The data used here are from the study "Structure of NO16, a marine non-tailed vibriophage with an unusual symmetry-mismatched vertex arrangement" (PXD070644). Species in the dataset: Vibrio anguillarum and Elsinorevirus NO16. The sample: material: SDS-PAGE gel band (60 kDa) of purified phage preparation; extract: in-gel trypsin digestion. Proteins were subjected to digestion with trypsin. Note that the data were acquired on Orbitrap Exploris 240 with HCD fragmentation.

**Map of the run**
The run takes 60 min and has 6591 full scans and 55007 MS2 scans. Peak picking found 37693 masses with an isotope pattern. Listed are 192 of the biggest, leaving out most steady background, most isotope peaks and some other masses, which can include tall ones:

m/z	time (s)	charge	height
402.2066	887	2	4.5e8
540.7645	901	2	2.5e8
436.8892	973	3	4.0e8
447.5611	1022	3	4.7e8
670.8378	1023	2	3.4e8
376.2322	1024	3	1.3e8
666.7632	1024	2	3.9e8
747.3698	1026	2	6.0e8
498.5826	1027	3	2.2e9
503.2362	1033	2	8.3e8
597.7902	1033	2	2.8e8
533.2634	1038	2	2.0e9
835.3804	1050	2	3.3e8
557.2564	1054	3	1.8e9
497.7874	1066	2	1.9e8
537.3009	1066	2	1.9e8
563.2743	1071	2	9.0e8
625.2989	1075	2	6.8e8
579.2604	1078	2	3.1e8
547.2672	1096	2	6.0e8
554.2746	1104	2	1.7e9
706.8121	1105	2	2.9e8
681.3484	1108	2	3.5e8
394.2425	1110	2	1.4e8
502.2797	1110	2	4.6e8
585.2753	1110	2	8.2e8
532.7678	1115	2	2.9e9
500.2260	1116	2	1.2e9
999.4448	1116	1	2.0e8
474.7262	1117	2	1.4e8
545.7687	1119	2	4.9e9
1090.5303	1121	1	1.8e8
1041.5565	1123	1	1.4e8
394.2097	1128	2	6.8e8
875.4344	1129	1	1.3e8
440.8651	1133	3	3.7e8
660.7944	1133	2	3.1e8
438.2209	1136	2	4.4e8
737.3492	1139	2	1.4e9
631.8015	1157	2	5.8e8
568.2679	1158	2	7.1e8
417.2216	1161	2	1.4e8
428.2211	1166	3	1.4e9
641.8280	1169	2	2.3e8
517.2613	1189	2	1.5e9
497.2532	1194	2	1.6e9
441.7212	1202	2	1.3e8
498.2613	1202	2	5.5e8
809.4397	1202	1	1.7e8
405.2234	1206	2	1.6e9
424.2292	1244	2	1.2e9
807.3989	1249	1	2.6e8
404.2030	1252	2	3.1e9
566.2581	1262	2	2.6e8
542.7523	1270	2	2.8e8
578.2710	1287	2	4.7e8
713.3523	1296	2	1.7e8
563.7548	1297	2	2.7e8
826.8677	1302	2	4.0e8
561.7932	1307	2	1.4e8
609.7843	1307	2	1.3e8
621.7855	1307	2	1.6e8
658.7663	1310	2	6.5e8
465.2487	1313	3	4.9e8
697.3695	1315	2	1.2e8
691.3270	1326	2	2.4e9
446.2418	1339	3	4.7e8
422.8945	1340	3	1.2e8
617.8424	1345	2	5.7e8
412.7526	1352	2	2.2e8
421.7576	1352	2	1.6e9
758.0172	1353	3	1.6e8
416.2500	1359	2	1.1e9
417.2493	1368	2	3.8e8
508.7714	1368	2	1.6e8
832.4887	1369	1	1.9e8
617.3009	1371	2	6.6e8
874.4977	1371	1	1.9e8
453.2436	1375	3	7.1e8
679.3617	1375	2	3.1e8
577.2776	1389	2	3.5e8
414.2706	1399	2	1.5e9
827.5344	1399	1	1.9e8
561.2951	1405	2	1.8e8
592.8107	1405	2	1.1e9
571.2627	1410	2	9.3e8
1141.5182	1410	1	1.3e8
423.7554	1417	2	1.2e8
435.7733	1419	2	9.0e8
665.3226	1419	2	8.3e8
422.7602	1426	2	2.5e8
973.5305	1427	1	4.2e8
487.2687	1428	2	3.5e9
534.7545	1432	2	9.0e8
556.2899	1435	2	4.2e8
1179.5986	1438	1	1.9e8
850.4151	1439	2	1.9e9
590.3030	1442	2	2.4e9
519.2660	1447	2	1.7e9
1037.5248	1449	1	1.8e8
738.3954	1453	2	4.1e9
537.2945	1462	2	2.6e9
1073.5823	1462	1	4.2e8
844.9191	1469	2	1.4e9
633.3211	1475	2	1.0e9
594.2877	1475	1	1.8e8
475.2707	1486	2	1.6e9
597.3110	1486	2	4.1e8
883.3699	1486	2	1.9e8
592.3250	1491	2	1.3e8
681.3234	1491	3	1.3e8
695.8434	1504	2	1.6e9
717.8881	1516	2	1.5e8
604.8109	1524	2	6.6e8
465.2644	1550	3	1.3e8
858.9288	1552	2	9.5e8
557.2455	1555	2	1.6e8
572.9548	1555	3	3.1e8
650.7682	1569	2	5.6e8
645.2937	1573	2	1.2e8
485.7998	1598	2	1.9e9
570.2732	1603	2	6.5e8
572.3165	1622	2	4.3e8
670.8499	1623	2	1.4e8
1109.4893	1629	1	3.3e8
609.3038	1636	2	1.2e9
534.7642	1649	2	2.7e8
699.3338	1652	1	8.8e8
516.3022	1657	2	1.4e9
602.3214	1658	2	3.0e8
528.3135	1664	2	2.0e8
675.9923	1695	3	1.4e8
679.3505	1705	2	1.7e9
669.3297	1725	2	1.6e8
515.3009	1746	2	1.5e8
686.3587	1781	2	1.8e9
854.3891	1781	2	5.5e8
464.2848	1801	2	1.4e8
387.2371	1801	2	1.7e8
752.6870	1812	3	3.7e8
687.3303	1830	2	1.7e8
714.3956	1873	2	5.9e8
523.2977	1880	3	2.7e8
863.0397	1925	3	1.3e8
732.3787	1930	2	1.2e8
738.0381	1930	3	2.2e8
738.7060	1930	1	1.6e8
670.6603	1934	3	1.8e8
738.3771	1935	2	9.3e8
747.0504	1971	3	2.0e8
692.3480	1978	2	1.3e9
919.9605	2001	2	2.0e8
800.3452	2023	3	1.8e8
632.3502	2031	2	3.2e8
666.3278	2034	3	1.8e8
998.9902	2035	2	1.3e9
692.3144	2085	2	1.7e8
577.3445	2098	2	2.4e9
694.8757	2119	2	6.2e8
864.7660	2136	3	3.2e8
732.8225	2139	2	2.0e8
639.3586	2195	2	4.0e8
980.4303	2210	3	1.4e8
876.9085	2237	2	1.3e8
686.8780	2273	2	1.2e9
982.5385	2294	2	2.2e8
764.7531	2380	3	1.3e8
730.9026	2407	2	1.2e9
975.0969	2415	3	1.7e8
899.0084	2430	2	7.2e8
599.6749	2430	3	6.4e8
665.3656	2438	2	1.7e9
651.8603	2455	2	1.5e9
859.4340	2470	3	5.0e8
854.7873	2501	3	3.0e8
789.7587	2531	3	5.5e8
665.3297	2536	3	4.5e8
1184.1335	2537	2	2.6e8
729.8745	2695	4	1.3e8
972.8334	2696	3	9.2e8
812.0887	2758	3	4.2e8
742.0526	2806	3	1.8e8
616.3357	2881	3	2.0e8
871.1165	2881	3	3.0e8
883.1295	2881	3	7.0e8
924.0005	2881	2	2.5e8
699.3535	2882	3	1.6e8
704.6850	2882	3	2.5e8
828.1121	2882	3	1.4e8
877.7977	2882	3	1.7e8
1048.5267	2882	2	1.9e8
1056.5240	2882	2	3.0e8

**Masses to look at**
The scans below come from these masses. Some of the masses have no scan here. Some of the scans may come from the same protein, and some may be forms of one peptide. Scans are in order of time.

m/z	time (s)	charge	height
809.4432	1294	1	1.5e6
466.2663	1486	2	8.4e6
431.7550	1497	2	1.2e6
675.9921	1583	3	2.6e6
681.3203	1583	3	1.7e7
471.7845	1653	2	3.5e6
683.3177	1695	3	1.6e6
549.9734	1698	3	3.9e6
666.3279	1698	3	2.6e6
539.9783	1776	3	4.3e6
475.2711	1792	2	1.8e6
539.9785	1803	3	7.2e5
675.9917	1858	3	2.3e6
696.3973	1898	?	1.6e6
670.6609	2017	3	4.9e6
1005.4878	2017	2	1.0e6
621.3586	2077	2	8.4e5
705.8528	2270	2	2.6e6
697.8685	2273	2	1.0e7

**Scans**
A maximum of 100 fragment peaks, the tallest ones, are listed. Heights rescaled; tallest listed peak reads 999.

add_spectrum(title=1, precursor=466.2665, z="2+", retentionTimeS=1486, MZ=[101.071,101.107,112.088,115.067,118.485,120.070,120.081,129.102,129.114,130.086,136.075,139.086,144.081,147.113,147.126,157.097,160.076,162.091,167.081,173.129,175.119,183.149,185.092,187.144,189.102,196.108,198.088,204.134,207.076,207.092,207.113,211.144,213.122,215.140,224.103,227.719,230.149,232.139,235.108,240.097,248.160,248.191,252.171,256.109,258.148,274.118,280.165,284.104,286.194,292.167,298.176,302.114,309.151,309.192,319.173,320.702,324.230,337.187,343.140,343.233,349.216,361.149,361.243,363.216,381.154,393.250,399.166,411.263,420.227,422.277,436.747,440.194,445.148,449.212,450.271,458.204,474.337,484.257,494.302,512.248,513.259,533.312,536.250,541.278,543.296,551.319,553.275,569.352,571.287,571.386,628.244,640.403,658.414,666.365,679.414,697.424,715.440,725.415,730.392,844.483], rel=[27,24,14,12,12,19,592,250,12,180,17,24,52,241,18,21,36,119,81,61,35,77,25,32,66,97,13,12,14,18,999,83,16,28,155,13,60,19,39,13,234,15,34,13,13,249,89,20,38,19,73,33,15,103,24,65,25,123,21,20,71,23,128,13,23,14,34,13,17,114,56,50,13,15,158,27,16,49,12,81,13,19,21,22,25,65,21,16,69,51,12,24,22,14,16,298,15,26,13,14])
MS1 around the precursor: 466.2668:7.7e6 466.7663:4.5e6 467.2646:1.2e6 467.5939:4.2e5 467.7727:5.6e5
Sequence: SFGS[Dehydrated]PIITK
Probability: 50%
Explained peaks:
101.107: immonium K
120.081: immonium F
129.102: y1-H2O
130.086: y1-NH3
139.086: int(S[Dehydrated]P-CO)
147.113: y1
167.081: int(S[Dehydrated]P)
183.149: int(PI-CO)
187.144: int(IT-CO)
207.113: a2
211.144: int(PI)
215.140: int(IT)
224.103: int(GS[Dehydrated]P)
230.149: y2-H2O
235.108: b2
248.160: y2
274.118: b3-H2O
280.165: int(S[Dehydrated]PI)
286.194: y5^2
320.702: y6^2
324.230: int(PII)
337.187: int(GS[Dehydrated]PI)
343.140: b4-H2O
343.233: y3-H2O
349.216: y7^2
361.149: b4
361.243: y3
393.250: int(S[Dehydrated]PII)
440.194: b5-H2O
458.204: b5
543.296: a6
553.275: b6-H2O
571.287: b6
571.386: y5
640.403: y6
666.365: b7-H2O
679.414: y7-H2O
697.424: y7
844.483: y8

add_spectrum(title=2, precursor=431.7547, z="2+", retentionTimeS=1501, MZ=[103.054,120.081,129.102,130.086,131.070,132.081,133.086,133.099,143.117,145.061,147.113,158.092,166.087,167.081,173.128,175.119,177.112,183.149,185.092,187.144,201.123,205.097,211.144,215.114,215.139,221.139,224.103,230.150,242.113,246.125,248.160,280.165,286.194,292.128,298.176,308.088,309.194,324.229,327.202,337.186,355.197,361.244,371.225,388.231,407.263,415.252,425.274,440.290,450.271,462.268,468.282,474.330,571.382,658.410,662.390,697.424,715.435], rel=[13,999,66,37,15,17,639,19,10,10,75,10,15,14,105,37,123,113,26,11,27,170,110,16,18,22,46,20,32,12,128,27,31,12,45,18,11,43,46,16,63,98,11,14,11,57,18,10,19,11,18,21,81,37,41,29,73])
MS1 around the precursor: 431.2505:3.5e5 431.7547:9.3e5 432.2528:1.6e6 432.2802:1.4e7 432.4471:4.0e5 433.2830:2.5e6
Sequence: FGSPIITK
Probability: 99%
Explained peaks:
120.081: immonium F
129.102: y1-H2O
130.086: y1-NH3
145.061: int(GS)
147.113: y1
167.081: int(SP-H2O)
183.149: int(PI-CO)
185.092: int(SP)
187.144: int(IT-CO)
205.097: b2
211.144: int(PI)
215.139: int(IT)
224.103: int(GSP-H2O)
230.150: y2-H2O
242.113: int(GSP)
248.160: y2
280.165: int(SPI-H2O)
286.194: y5^2
292.128: b3
298.176: int(SPI)
324.229: int(PII)
355.197: int(GSPI)
361.244: y3
425.274: int(PIIT)
474.330: y4
571.382: y5
658.410: y6
697.424: y7-H2O
715.435: y7

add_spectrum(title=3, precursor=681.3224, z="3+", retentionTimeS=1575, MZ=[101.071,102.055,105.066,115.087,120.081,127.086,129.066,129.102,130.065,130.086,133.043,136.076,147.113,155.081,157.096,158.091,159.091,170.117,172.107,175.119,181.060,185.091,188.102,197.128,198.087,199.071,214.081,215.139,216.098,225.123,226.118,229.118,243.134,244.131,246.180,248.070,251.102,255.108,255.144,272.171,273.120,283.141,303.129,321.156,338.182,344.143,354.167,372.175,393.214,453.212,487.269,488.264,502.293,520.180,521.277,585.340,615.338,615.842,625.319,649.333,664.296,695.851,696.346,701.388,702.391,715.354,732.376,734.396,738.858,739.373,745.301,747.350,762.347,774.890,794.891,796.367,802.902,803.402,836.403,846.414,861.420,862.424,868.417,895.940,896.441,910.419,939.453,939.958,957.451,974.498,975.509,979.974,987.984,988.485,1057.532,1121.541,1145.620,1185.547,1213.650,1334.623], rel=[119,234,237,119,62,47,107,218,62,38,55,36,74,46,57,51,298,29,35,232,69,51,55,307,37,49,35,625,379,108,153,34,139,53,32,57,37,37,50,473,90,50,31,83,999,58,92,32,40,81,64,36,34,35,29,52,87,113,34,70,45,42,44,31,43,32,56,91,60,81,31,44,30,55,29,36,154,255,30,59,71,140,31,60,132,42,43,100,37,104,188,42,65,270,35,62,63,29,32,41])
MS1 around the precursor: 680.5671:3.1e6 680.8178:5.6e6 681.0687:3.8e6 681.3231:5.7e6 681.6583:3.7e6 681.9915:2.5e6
Sequence: EIELEDKFQNM[Oxidation]GAQM[Oxidation]VK
Probability: 99%
Explained peaks:
101.071: immonium Q
102.055: a1
120.081: immonium F
129.102: y1-H2O
130.086: y1-NH3
147.113: y1
215.139: a2
225.123: b2-H2O
243.134: b2
246.180: y2
354.167: b3-H2O
372.175: b3
393.214: y3
521.277: y4
649.333: y6
796.367: y7
846.414: y8-CH4SO
910.419: y8
1121.541: y10-CH4SO
1185.547: y10

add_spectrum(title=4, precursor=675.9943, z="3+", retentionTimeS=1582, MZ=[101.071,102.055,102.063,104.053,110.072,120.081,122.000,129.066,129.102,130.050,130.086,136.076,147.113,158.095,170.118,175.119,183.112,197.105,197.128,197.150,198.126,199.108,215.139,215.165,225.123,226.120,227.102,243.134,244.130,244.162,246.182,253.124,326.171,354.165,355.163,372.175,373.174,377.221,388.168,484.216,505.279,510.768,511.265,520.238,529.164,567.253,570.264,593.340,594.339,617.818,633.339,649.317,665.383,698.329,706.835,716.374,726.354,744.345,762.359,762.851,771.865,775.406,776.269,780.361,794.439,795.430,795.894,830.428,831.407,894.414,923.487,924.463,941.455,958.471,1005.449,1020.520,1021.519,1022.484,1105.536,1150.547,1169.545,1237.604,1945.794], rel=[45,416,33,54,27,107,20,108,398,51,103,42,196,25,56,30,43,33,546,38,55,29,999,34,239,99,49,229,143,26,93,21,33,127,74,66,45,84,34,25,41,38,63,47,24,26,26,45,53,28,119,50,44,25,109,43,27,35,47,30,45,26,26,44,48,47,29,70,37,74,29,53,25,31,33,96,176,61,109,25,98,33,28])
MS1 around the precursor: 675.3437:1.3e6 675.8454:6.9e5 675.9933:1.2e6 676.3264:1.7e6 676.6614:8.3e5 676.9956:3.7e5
Against scan 3, this peptide measures about 15.98 Da lighter. Recurring here: scan 3's b2, b3, y1 and y2. Shifted by that mass: scan 3's y3 to 377.221, y6 to 633.339, y8 to 894.414, y10 to 1169.545.
Sequence: EIELEDKFQNM[Oxidation]GAQMVK
Probability: 99%
Explained peaks:
101.071: immonium Q
102.055: a1
104.053: immonium M
120.081: immonium F
129.066: int(GA)
129.102: y1-H2O
130.086: y1-NH3
147.113: y1
215.139: a2
225.123: b2-H2O
243.134: b2
244.130: int(DK)
246.182: y2
354.165: b3-H2O
355.163: int(EDK-H2O)
372.175: b3
373.174: int(EDK)
377.221: y3
505.279: y4
520.238: int(EDKF)
633.339: y6
649.317: y11^2
698.329: y12-NH3^2
706.835: y12^2
716.374: y7-CH4SO
762.359: y13-H2O^2
762.851: y13-NH3^2
894.414: y8
958.471: y9-CH4SO
1005.449: y9-NH3
1022.484: y9
1169.545: y10

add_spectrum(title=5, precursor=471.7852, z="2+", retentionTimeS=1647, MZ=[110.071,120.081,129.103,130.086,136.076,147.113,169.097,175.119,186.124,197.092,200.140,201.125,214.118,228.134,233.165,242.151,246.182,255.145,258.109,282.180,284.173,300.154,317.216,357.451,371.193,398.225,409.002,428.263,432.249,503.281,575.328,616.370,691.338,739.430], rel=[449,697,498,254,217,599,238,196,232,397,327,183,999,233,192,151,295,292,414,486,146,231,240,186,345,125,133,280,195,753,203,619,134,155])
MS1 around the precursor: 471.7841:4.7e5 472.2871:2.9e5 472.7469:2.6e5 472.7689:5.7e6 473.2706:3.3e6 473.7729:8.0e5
Sequence: VNILADAVK
Probability: 99%
Explained peaks:
129.103: y1-H2O
130.086: y1-NH3
147.113: y1
186.124: a2
197.092: b2-NH3
200.140: int(NI-CO)
214.118: b2
228.134: int(NI)
246.182: y2
258.109: int(ADA)
300.154: int(LAD)
317.216: y3
371.193: int(LADA)
432.249: y4
503.281: y5
616.370: y6

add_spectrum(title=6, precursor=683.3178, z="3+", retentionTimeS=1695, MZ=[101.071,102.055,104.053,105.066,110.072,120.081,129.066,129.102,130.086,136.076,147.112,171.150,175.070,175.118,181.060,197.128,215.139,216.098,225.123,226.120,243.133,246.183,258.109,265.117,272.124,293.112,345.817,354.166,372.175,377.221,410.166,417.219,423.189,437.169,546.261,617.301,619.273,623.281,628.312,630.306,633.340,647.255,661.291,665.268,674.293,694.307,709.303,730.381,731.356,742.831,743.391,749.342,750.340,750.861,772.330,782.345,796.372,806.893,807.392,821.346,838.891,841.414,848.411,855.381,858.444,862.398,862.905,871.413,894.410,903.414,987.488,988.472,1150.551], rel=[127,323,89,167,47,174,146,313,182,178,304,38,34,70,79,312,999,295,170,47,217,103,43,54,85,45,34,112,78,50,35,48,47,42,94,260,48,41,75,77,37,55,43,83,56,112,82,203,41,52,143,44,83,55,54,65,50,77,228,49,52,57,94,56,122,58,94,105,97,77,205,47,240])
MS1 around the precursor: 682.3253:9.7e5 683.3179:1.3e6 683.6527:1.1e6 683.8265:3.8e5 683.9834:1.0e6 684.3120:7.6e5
Against scan 3, this peptide measures about 5.99 Da heavier. Recurring here: scan 3's b2, b3, y1 and y2.
Sequence: EIELEDKFQNM[Oxidation]GAQMVK plus a sodium ion in place of a proton (+21.982 Da), site not determined
Probability: 90%
Explained peaks:
101.071: immonium Q
102.055: a1
104.053: immonium M
120.081: immonium F
129.102: y1-H2O
130.086: y1-NH3
147.112: y1
215.139: a2
225.123: b2-H2O
243.133: b2
246.183: y2
354.166: b3-H2O
372.175: b3
377.221: y3
633.340: y6
772.330: b13^2
782.345: y13^2
806.893: y14-CH4SO^2
838.891: y14^2
871.413: y15-CH4SO^2
894.410: y8
903.414: y15^2

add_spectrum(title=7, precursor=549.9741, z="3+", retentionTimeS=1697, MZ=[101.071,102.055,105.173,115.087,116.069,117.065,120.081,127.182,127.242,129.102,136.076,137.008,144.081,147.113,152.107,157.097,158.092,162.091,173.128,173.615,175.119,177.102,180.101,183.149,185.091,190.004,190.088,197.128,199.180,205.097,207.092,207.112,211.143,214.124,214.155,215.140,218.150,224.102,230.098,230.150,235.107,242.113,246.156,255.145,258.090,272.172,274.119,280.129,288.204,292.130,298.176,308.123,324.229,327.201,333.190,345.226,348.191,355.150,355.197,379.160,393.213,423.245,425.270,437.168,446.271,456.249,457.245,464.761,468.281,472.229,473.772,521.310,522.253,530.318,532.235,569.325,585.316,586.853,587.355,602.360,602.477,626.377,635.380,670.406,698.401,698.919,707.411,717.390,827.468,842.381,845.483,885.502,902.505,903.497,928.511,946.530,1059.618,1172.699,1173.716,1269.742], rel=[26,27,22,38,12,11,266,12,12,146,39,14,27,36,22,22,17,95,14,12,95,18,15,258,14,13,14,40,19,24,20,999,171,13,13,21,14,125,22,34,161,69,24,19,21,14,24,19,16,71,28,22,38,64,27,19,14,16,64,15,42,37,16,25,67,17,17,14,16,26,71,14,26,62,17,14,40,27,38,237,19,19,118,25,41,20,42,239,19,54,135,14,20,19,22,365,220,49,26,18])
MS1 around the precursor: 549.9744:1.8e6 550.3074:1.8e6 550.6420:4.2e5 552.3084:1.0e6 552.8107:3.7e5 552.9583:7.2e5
Sequence: SFGSPIITKDGVTVAR
Probability: 99%
Explained peaks:
120.081: immonium F
129.102: int(GV-CO)
157.097: int(GV)
158.092: y1-NH3
175.119: y1
177.102: int(FG-CO)
183.149: int(PI-CO)
185.091: int(SP)
197.128: int(IT-H2O)
205.097: int(FG)
207.112: a2
211.143: int(PI)
215.140: int(IT)
224.102: int(GSP-H2O)
230.150: int(TK)
235.107: b2
242.113: int(GSP)
246.156: y2
274.119: b3-H2O
292.130: b3
298.176: int(SPI)
324.229: int(PII)
345.226: y3
355.197: int(GSPI)
379.160: b4
423.245: y8^2
446.271: y4
464.761: y9-H2O^2
473.772: y9^2
521.310: y10-H2O^2
530.318: y10^2
586.853: y11^2
587.355: y11^2 13C
602.360: y6
626.377: y12-H2O^2
635.380: y12^2
698.401: y14-H2O^2
707.411: y14^2
717.390: y7
827.468: y8-H2O
845.483: y8
928.511: y9-H2O
946.530: y9
1059.618: y10
1172.699: y11
1269.742: y12

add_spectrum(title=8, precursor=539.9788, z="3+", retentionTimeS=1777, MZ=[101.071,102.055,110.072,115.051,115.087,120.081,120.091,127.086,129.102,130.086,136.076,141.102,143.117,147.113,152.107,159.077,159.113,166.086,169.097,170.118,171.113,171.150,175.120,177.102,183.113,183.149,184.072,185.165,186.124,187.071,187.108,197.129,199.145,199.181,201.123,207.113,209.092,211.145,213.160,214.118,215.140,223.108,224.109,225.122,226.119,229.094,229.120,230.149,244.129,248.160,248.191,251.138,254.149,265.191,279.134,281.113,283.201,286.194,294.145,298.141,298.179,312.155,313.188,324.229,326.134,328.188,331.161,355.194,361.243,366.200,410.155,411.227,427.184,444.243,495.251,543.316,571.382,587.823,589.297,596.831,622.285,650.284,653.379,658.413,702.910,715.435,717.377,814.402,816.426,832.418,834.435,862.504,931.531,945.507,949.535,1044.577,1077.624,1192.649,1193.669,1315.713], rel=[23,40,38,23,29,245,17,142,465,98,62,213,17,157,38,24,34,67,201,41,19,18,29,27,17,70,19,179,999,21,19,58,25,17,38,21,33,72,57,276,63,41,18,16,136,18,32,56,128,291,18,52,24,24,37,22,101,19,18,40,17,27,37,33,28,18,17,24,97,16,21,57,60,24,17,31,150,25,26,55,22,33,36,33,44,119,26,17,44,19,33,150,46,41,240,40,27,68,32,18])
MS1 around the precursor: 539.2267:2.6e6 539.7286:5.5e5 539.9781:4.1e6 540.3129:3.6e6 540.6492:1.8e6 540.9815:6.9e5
Compared with scan 2, the neutral mass is about 755.42 Da heavier. The peaks in common include that scan's y1, y2, y3, y5, y5^2, y6 and y7.
Sequence: NVVIDKSFGSPIITK
Probability: 99%
Explained peaks:
120.081: immonium F
129.102: y1-H2O
130.086: y1-NH3
147.113: y1
171.150: int(VV-CO)
183.149: int(PI-CO)
185.165: int(VI-CO)
186.124: a2
197.129: int(IT-H2O)
199.145: int(VV)
201.123: int(ID-CO)
211.145: int(PI)
213.160: int(VI)
214.118: b2
215.140: int(IT)
229.120: int(ID)
230.149: y2-H2O
244.129: int(DK)
248.160: y2
286.194: y5^2
313.188: b3
324.229: int(PII)
328.188: int(VID)
331.161: int(DKS)
361.243: y3
444.243: int(IDKS)
571.382: y5
587.823: y11-H2O^2
596.831: y11^2
653.379: y12^2
658.413: y6
702.910: y13^2
715.435: y7
862.504: y8
931.531: y9-H2O
949.535: y9
1077.624: y10
1192.649: y11

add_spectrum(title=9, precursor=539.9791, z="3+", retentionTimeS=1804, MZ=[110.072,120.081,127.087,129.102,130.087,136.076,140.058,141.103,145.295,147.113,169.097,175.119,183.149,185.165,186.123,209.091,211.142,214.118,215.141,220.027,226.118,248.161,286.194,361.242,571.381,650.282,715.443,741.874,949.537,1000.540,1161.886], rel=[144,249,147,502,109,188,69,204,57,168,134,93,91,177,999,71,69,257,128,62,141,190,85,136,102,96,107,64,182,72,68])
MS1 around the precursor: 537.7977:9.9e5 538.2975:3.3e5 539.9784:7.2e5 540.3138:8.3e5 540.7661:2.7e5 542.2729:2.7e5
Same precursor as scan 8 and at about the same time. Shared peaks include scan 8's b2, y1, y2, y3, y5, y5^2 and y9.
Sequence: NVVIDKSFGSPIITK
Probability: 99%
Explained peaks:
120.081: immonium F
129.102: y1-H2O
130.087: y1-NH3
147.113: y1
183.149: int(PI-CO)
186.123: a2
211.142: int(PI)
214.118: b2
215.141: int(IT)
248.161: y2
286.194: y5^2
361.242: y3
571.381: y5
949.537: y9

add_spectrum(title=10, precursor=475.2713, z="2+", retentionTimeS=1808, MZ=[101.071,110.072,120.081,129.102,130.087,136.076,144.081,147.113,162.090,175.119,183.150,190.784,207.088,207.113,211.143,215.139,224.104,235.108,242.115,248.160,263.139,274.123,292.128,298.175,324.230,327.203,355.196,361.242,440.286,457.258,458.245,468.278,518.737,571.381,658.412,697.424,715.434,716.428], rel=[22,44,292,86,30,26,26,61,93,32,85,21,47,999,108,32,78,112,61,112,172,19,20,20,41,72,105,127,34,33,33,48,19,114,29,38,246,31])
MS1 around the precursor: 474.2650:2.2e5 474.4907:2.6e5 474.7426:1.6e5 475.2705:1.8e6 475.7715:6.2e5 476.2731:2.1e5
Against scan 2, this peptide measures about 87.03 Da heavier. The peaks in common include scan 2's y1, y2, y3, y5, y6 and y7. Shifted by that mass: scan 2's b2 to 292.128 (b3 here).
Sequence: SFGSPIITK
Probability: 99%
Explained peaks:
120.081: immonium F
129.102: y1-H2O
130.087: y1-NH3
147.113: y1
183.150: int(PI-CO)
207.113: a2
211.143: int(PI)
215.139: int(IT)
224.104: int(GSP-H2O)
235.108: b2
242.115: int(GSP)
248.160: y2
292.128: b3
298.175: int(SPI)
324.230: int(PII)
355.196: int(GSPI)
361.242: y3
571.381: y5
658.412: y6
697.424: y7-H2O
715.434: y7

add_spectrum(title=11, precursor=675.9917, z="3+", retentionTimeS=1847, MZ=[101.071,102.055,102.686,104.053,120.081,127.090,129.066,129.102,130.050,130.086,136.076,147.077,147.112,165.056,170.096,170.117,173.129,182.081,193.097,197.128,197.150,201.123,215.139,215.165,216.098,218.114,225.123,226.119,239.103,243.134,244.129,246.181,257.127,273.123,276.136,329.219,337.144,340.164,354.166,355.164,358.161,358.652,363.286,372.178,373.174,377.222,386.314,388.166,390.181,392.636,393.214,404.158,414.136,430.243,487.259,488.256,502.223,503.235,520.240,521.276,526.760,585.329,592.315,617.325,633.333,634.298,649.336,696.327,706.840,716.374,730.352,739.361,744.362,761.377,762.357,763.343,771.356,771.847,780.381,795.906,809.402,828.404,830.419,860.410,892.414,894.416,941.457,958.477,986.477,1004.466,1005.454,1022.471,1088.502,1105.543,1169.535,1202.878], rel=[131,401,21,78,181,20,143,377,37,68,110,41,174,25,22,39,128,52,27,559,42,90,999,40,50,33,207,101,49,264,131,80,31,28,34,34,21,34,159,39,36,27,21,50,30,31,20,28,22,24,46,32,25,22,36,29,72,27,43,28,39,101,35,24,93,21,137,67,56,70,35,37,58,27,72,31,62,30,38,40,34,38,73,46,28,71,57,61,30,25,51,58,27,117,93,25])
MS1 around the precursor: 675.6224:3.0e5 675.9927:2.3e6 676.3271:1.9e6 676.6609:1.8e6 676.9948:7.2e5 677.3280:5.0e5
Same precursor as scan 4, but 4 min later. A modification may sit on another residue here, which would move the fragments between the two sites. The peaks in common include that scan's b2, b3, y1, y2, y8, y9, y10 and y12^2.
Sequence: EIELEDKFQNMGAQM[Oxidation]VK
Probability: 98%
Explained peaks:
101.071: immonium Q
102.055: a1
104.053: immonium M
120.081: immonium F
129.066: int(GA)
129.102: y1-H2O
130.086: y1-NH3
147.112: y1
215.139: a2
225.123: b2-H2O
243.134: b2
244.129: int(DK)
246.181: y2
257.127: int(GAQ)
276.136: int(FQ)
329.219: y3-CH4SO
354.166: b3-H2O
355.164: int(EDK-H2O)
358.161: int(LED)
372.178: b3
373.174: int(EDK)
388.166: int(MGAQ)
393.214: y3
404.158: int(GAQM[Oxidation])
503.235: y9-NH3^2
520.240: int(EDKF)
521.276: y4
592.315: y5
649.336: y6
706.840: y12^2
716.374: y7-CH4SO
739.361: y13-CH4SO^2
762.357: y13-H2O^2
763.343: y7-NH3
771.356: y13^2
780.381: y7
830.419: y8-CH4SO
892.414: y15^2
894.416: y8
958.477: y9-CH4SO
986.477: b8-H2O
1005.454: y9-NH3
1022.471: y9
1105.543: y10-CH4SO
1169.535: y10

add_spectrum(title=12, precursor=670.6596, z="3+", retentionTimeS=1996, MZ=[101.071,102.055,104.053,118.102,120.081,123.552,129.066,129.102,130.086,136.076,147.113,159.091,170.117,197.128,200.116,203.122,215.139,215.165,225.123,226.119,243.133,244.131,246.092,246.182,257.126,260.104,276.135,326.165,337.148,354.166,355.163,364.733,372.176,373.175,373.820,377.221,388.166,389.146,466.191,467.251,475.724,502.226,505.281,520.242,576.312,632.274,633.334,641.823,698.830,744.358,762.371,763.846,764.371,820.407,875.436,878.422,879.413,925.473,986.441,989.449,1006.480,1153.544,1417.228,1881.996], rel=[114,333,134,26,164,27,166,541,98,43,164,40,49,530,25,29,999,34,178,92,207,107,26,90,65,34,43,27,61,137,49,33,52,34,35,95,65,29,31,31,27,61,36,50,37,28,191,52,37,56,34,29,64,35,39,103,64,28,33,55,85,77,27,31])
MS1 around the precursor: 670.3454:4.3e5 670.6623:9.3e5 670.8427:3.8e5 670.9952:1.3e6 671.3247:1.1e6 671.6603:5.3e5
Compared with scan 11, the neutral mass is about 16.00 Da lighter. The peaks in common include that scan's b2, b3, y1 and y2. Moved by the same mass: scan 11's y3 to 377.221, y4 to 505.281, y5 to 576.312, y6 to 633.334, y7 to 764.371.
Sequence: EIELEDKFQNMGAQMVK
Probability: 99%
Explained peaks:
101.071: immonium Q
102.055: a1
104.053: immonium M
120.081: immonium F
129.066: int(GA)
129.102: y1-H2O
130.086: y1-NH3
147.113: y1
215.139: a2
225.123: b2-H2O
243.133: b2
244.131: int(DK)
246.092: int(NM)
246.182: y2
257.126: int(GAQ)
260.104: int(QM)
276.135: int(FQ)
354.166: b3-H2O
372.176: b3
377.221: y3
388.166: int(MGAQ)
467.251: b4-H2O
505.281: y4
520.242: int(EDKF)
576.312: y5
633.334: y6
698.830: y12^2
744.358: b13-H2O^2
764.371: y7
878.422: y8
989.449: y9-NH3
1006.480: y9
1153.544: y10

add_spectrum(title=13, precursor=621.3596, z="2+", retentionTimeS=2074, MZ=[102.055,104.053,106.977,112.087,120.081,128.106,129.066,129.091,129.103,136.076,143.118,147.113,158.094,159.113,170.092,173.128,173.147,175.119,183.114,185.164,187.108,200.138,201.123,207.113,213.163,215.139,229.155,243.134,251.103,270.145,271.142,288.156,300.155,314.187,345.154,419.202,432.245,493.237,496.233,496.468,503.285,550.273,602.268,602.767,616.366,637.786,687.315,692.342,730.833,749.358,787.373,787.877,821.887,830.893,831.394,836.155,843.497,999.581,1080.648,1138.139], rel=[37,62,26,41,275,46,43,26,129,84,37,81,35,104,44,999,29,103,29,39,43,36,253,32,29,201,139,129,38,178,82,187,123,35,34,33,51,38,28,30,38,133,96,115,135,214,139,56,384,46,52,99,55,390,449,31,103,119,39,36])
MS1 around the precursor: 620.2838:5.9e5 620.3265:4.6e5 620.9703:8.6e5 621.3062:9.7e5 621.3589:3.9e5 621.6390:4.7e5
Compared with scan 5, the neutral mass is about 299.15 Da heavier. The peaks in common include that scan's y1, y4, y5 and y6.
Sequence: LEGVNILADAVK
Probability: 99%
Explained peaks:
102.055: immonium E
129.103: y1-H2O
147.113: y1
215.139: a2
229.155: y2-NH3
243.134: b2
300.155: b3
432.245: y4
496.233: b5-NH3
503.285: y5
616.366: y6
843.497: y8
999.581: y10

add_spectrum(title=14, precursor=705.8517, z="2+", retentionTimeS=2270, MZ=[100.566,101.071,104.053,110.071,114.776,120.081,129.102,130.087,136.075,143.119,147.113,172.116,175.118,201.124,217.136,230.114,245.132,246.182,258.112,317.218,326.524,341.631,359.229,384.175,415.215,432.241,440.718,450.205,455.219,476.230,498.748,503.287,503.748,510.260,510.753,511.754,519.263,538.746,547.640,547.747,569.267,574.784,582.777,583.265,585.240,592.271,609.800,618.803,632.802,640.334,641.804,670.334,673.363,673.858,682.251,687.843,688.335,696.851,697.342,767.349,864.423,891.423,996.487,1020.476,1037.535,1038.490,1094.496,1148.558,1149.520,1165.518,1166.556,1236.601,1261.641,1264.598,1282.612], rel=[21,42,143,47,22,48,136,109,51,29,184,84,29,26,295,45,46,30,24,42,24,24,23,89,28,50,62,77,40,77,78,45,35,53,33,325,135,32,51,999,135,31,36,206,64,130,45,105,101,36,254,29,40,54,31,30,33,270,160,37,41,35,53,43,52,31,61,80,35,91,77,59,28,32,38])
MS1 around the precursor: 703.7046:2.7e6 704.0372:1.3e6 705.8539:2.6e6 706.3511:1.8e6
Sequence: none found

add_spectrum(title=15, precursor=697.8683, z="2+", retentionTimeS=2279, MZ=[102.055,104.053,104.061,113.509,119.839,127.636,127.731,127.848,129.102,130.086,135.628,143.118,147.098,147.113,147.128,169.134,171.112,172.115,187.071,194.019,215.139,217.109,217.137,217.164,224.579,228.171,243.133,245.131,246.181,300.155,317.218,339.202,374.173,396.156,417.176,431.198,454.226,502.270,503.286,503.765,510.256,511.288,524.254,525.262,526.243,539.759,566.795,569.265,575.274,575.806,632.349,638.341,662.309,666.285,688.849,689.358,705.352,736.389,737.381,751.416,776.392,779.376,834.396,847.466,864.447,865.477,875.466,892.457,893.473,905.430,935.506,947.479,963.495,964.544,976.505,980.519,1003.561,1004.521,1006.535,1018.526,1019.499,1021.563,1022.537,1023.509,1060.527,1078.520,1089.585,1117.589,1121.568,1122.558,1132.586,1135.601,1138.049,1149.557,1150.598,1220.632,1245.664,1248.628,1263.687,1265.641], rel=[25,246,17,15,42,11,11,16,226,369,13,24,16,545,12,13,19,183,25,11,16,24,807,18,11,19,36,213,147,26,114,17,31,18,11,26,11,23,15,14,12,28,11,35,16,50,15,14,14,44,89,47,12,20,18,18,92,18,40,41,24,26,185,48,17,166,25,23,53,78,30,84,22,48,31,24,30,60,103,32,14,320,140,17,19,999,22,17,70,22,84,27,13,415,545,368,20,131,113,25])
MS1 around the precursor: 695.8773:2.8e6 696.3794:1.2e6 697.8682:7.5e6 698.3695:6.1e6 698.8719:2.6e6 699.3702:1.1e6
Sequence: no reliable match

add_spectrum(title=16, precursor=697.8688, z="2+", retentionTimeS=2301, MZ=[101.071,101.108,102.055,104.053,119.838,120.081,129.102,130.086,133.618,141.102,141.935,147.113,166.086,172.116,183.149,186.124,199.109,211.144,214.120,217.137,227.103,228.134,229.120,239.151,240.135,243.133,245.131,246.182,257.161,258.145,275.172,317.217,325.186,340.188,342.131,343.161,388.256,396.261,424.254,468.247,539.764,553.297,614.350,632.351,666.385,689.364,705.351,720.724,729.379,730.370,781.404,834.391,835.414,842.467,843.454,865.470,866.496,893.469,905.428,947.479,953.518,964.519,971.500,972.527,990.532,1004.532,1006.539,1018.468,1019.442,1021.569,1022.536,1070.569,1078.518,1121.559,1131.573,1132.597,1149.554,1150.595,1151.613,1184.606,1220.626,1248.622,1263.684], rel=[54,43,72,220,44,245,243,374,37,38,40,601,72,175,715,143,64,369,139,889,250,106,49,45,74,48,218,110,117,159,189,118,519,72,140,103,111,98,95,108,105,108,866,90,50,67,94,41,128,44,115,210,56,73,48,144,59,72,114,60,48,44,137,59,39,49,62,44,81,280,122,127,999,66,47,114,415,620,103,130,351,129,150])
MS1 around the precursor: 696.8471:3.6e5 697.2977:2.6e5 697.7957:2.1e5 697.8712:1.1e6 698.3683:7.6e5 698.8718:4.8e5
Relative to scan 5, the neutral mass is about 452.17 Da heavier. The peaks in common include scan 5's y1, y2 and y3.
Sequence: MLEGVNILADAVK plus a sodium ion in place of a proton (+21.982 Da), site not determined
Probability: 90%
Explained peaks:
101.108: immonium K
102.055: immonium E
104.053: immonium M
129.102: y1-H2O
130.086: y1-NH3
147.113: y1
217.137: a2
245.131: b2
246.182: y2
317.217: y3
632.351: y12^2
689.364: prec-NH3^2
865.470: y8
1004.532: y10-NH3
1021.569: y10
1078.518: b10
1121.559: a11
1132.597: y11-H2O
1149.554: b11
1150.595: y11
1220.626: a12
1248.622: b12
1263.684: y12

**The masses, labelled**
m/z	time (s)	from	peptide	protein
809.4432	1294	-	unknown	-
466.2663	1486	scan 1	SFGS[Dehydrated]PIITK (uncertain)	groL, if the peptide is right
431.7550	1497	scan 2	FGSPIITK	groL
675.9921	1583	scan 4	EIELEDKFQNM[Oxidation]GAQMVK	groL
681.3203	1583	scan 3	EIELEDKFQNM[Oxidation]GAQM[Oxidation]VK	groL
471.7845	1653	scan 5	VNILADAVK	groL
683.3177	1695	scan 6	EIELEDKFQNM[Oxidation]GAQMVK and a sodium ion in place of a proton (+21.982 Da), position not fixed by the fragments	groL
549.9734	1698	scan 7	SFGSPIITKDGVTVAR	groL
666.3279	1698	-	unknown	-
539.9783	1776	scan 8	NVVIDKSFGSPIITK	groL
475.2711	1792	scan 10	SFGSPIITK	groL
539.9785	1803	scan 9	NVVIDKSFGSPIITK	groL
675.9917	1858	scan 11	EIELEDKFQNMGAQM[Oxidation]VK	groL
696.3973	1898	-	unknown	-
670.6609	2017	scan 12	EIELEDKFQNMGAQMVK	groL
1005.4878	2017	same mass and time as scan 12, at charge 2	EIELEDKFQNMGAQMVK	groL
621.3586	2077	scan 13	LEGVNILADAVK	groL
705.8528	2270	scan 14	unknown	-
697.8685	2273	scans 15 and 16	MLEGVNILADAVK plus a sodium ion in place of a proton (+21.982 Da), site not determined	groL

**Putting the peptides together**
- Scans 2, 3, 4, 5, 6, 7, 8, 9, 10, 11, 12, 13 and 16: 8 peptides of Chaperonin GroEL (groL, A0ABD4KMS5). These scans cover residues 16-28 and 37-75 of its 544 residues. Scan 1 may belong here too.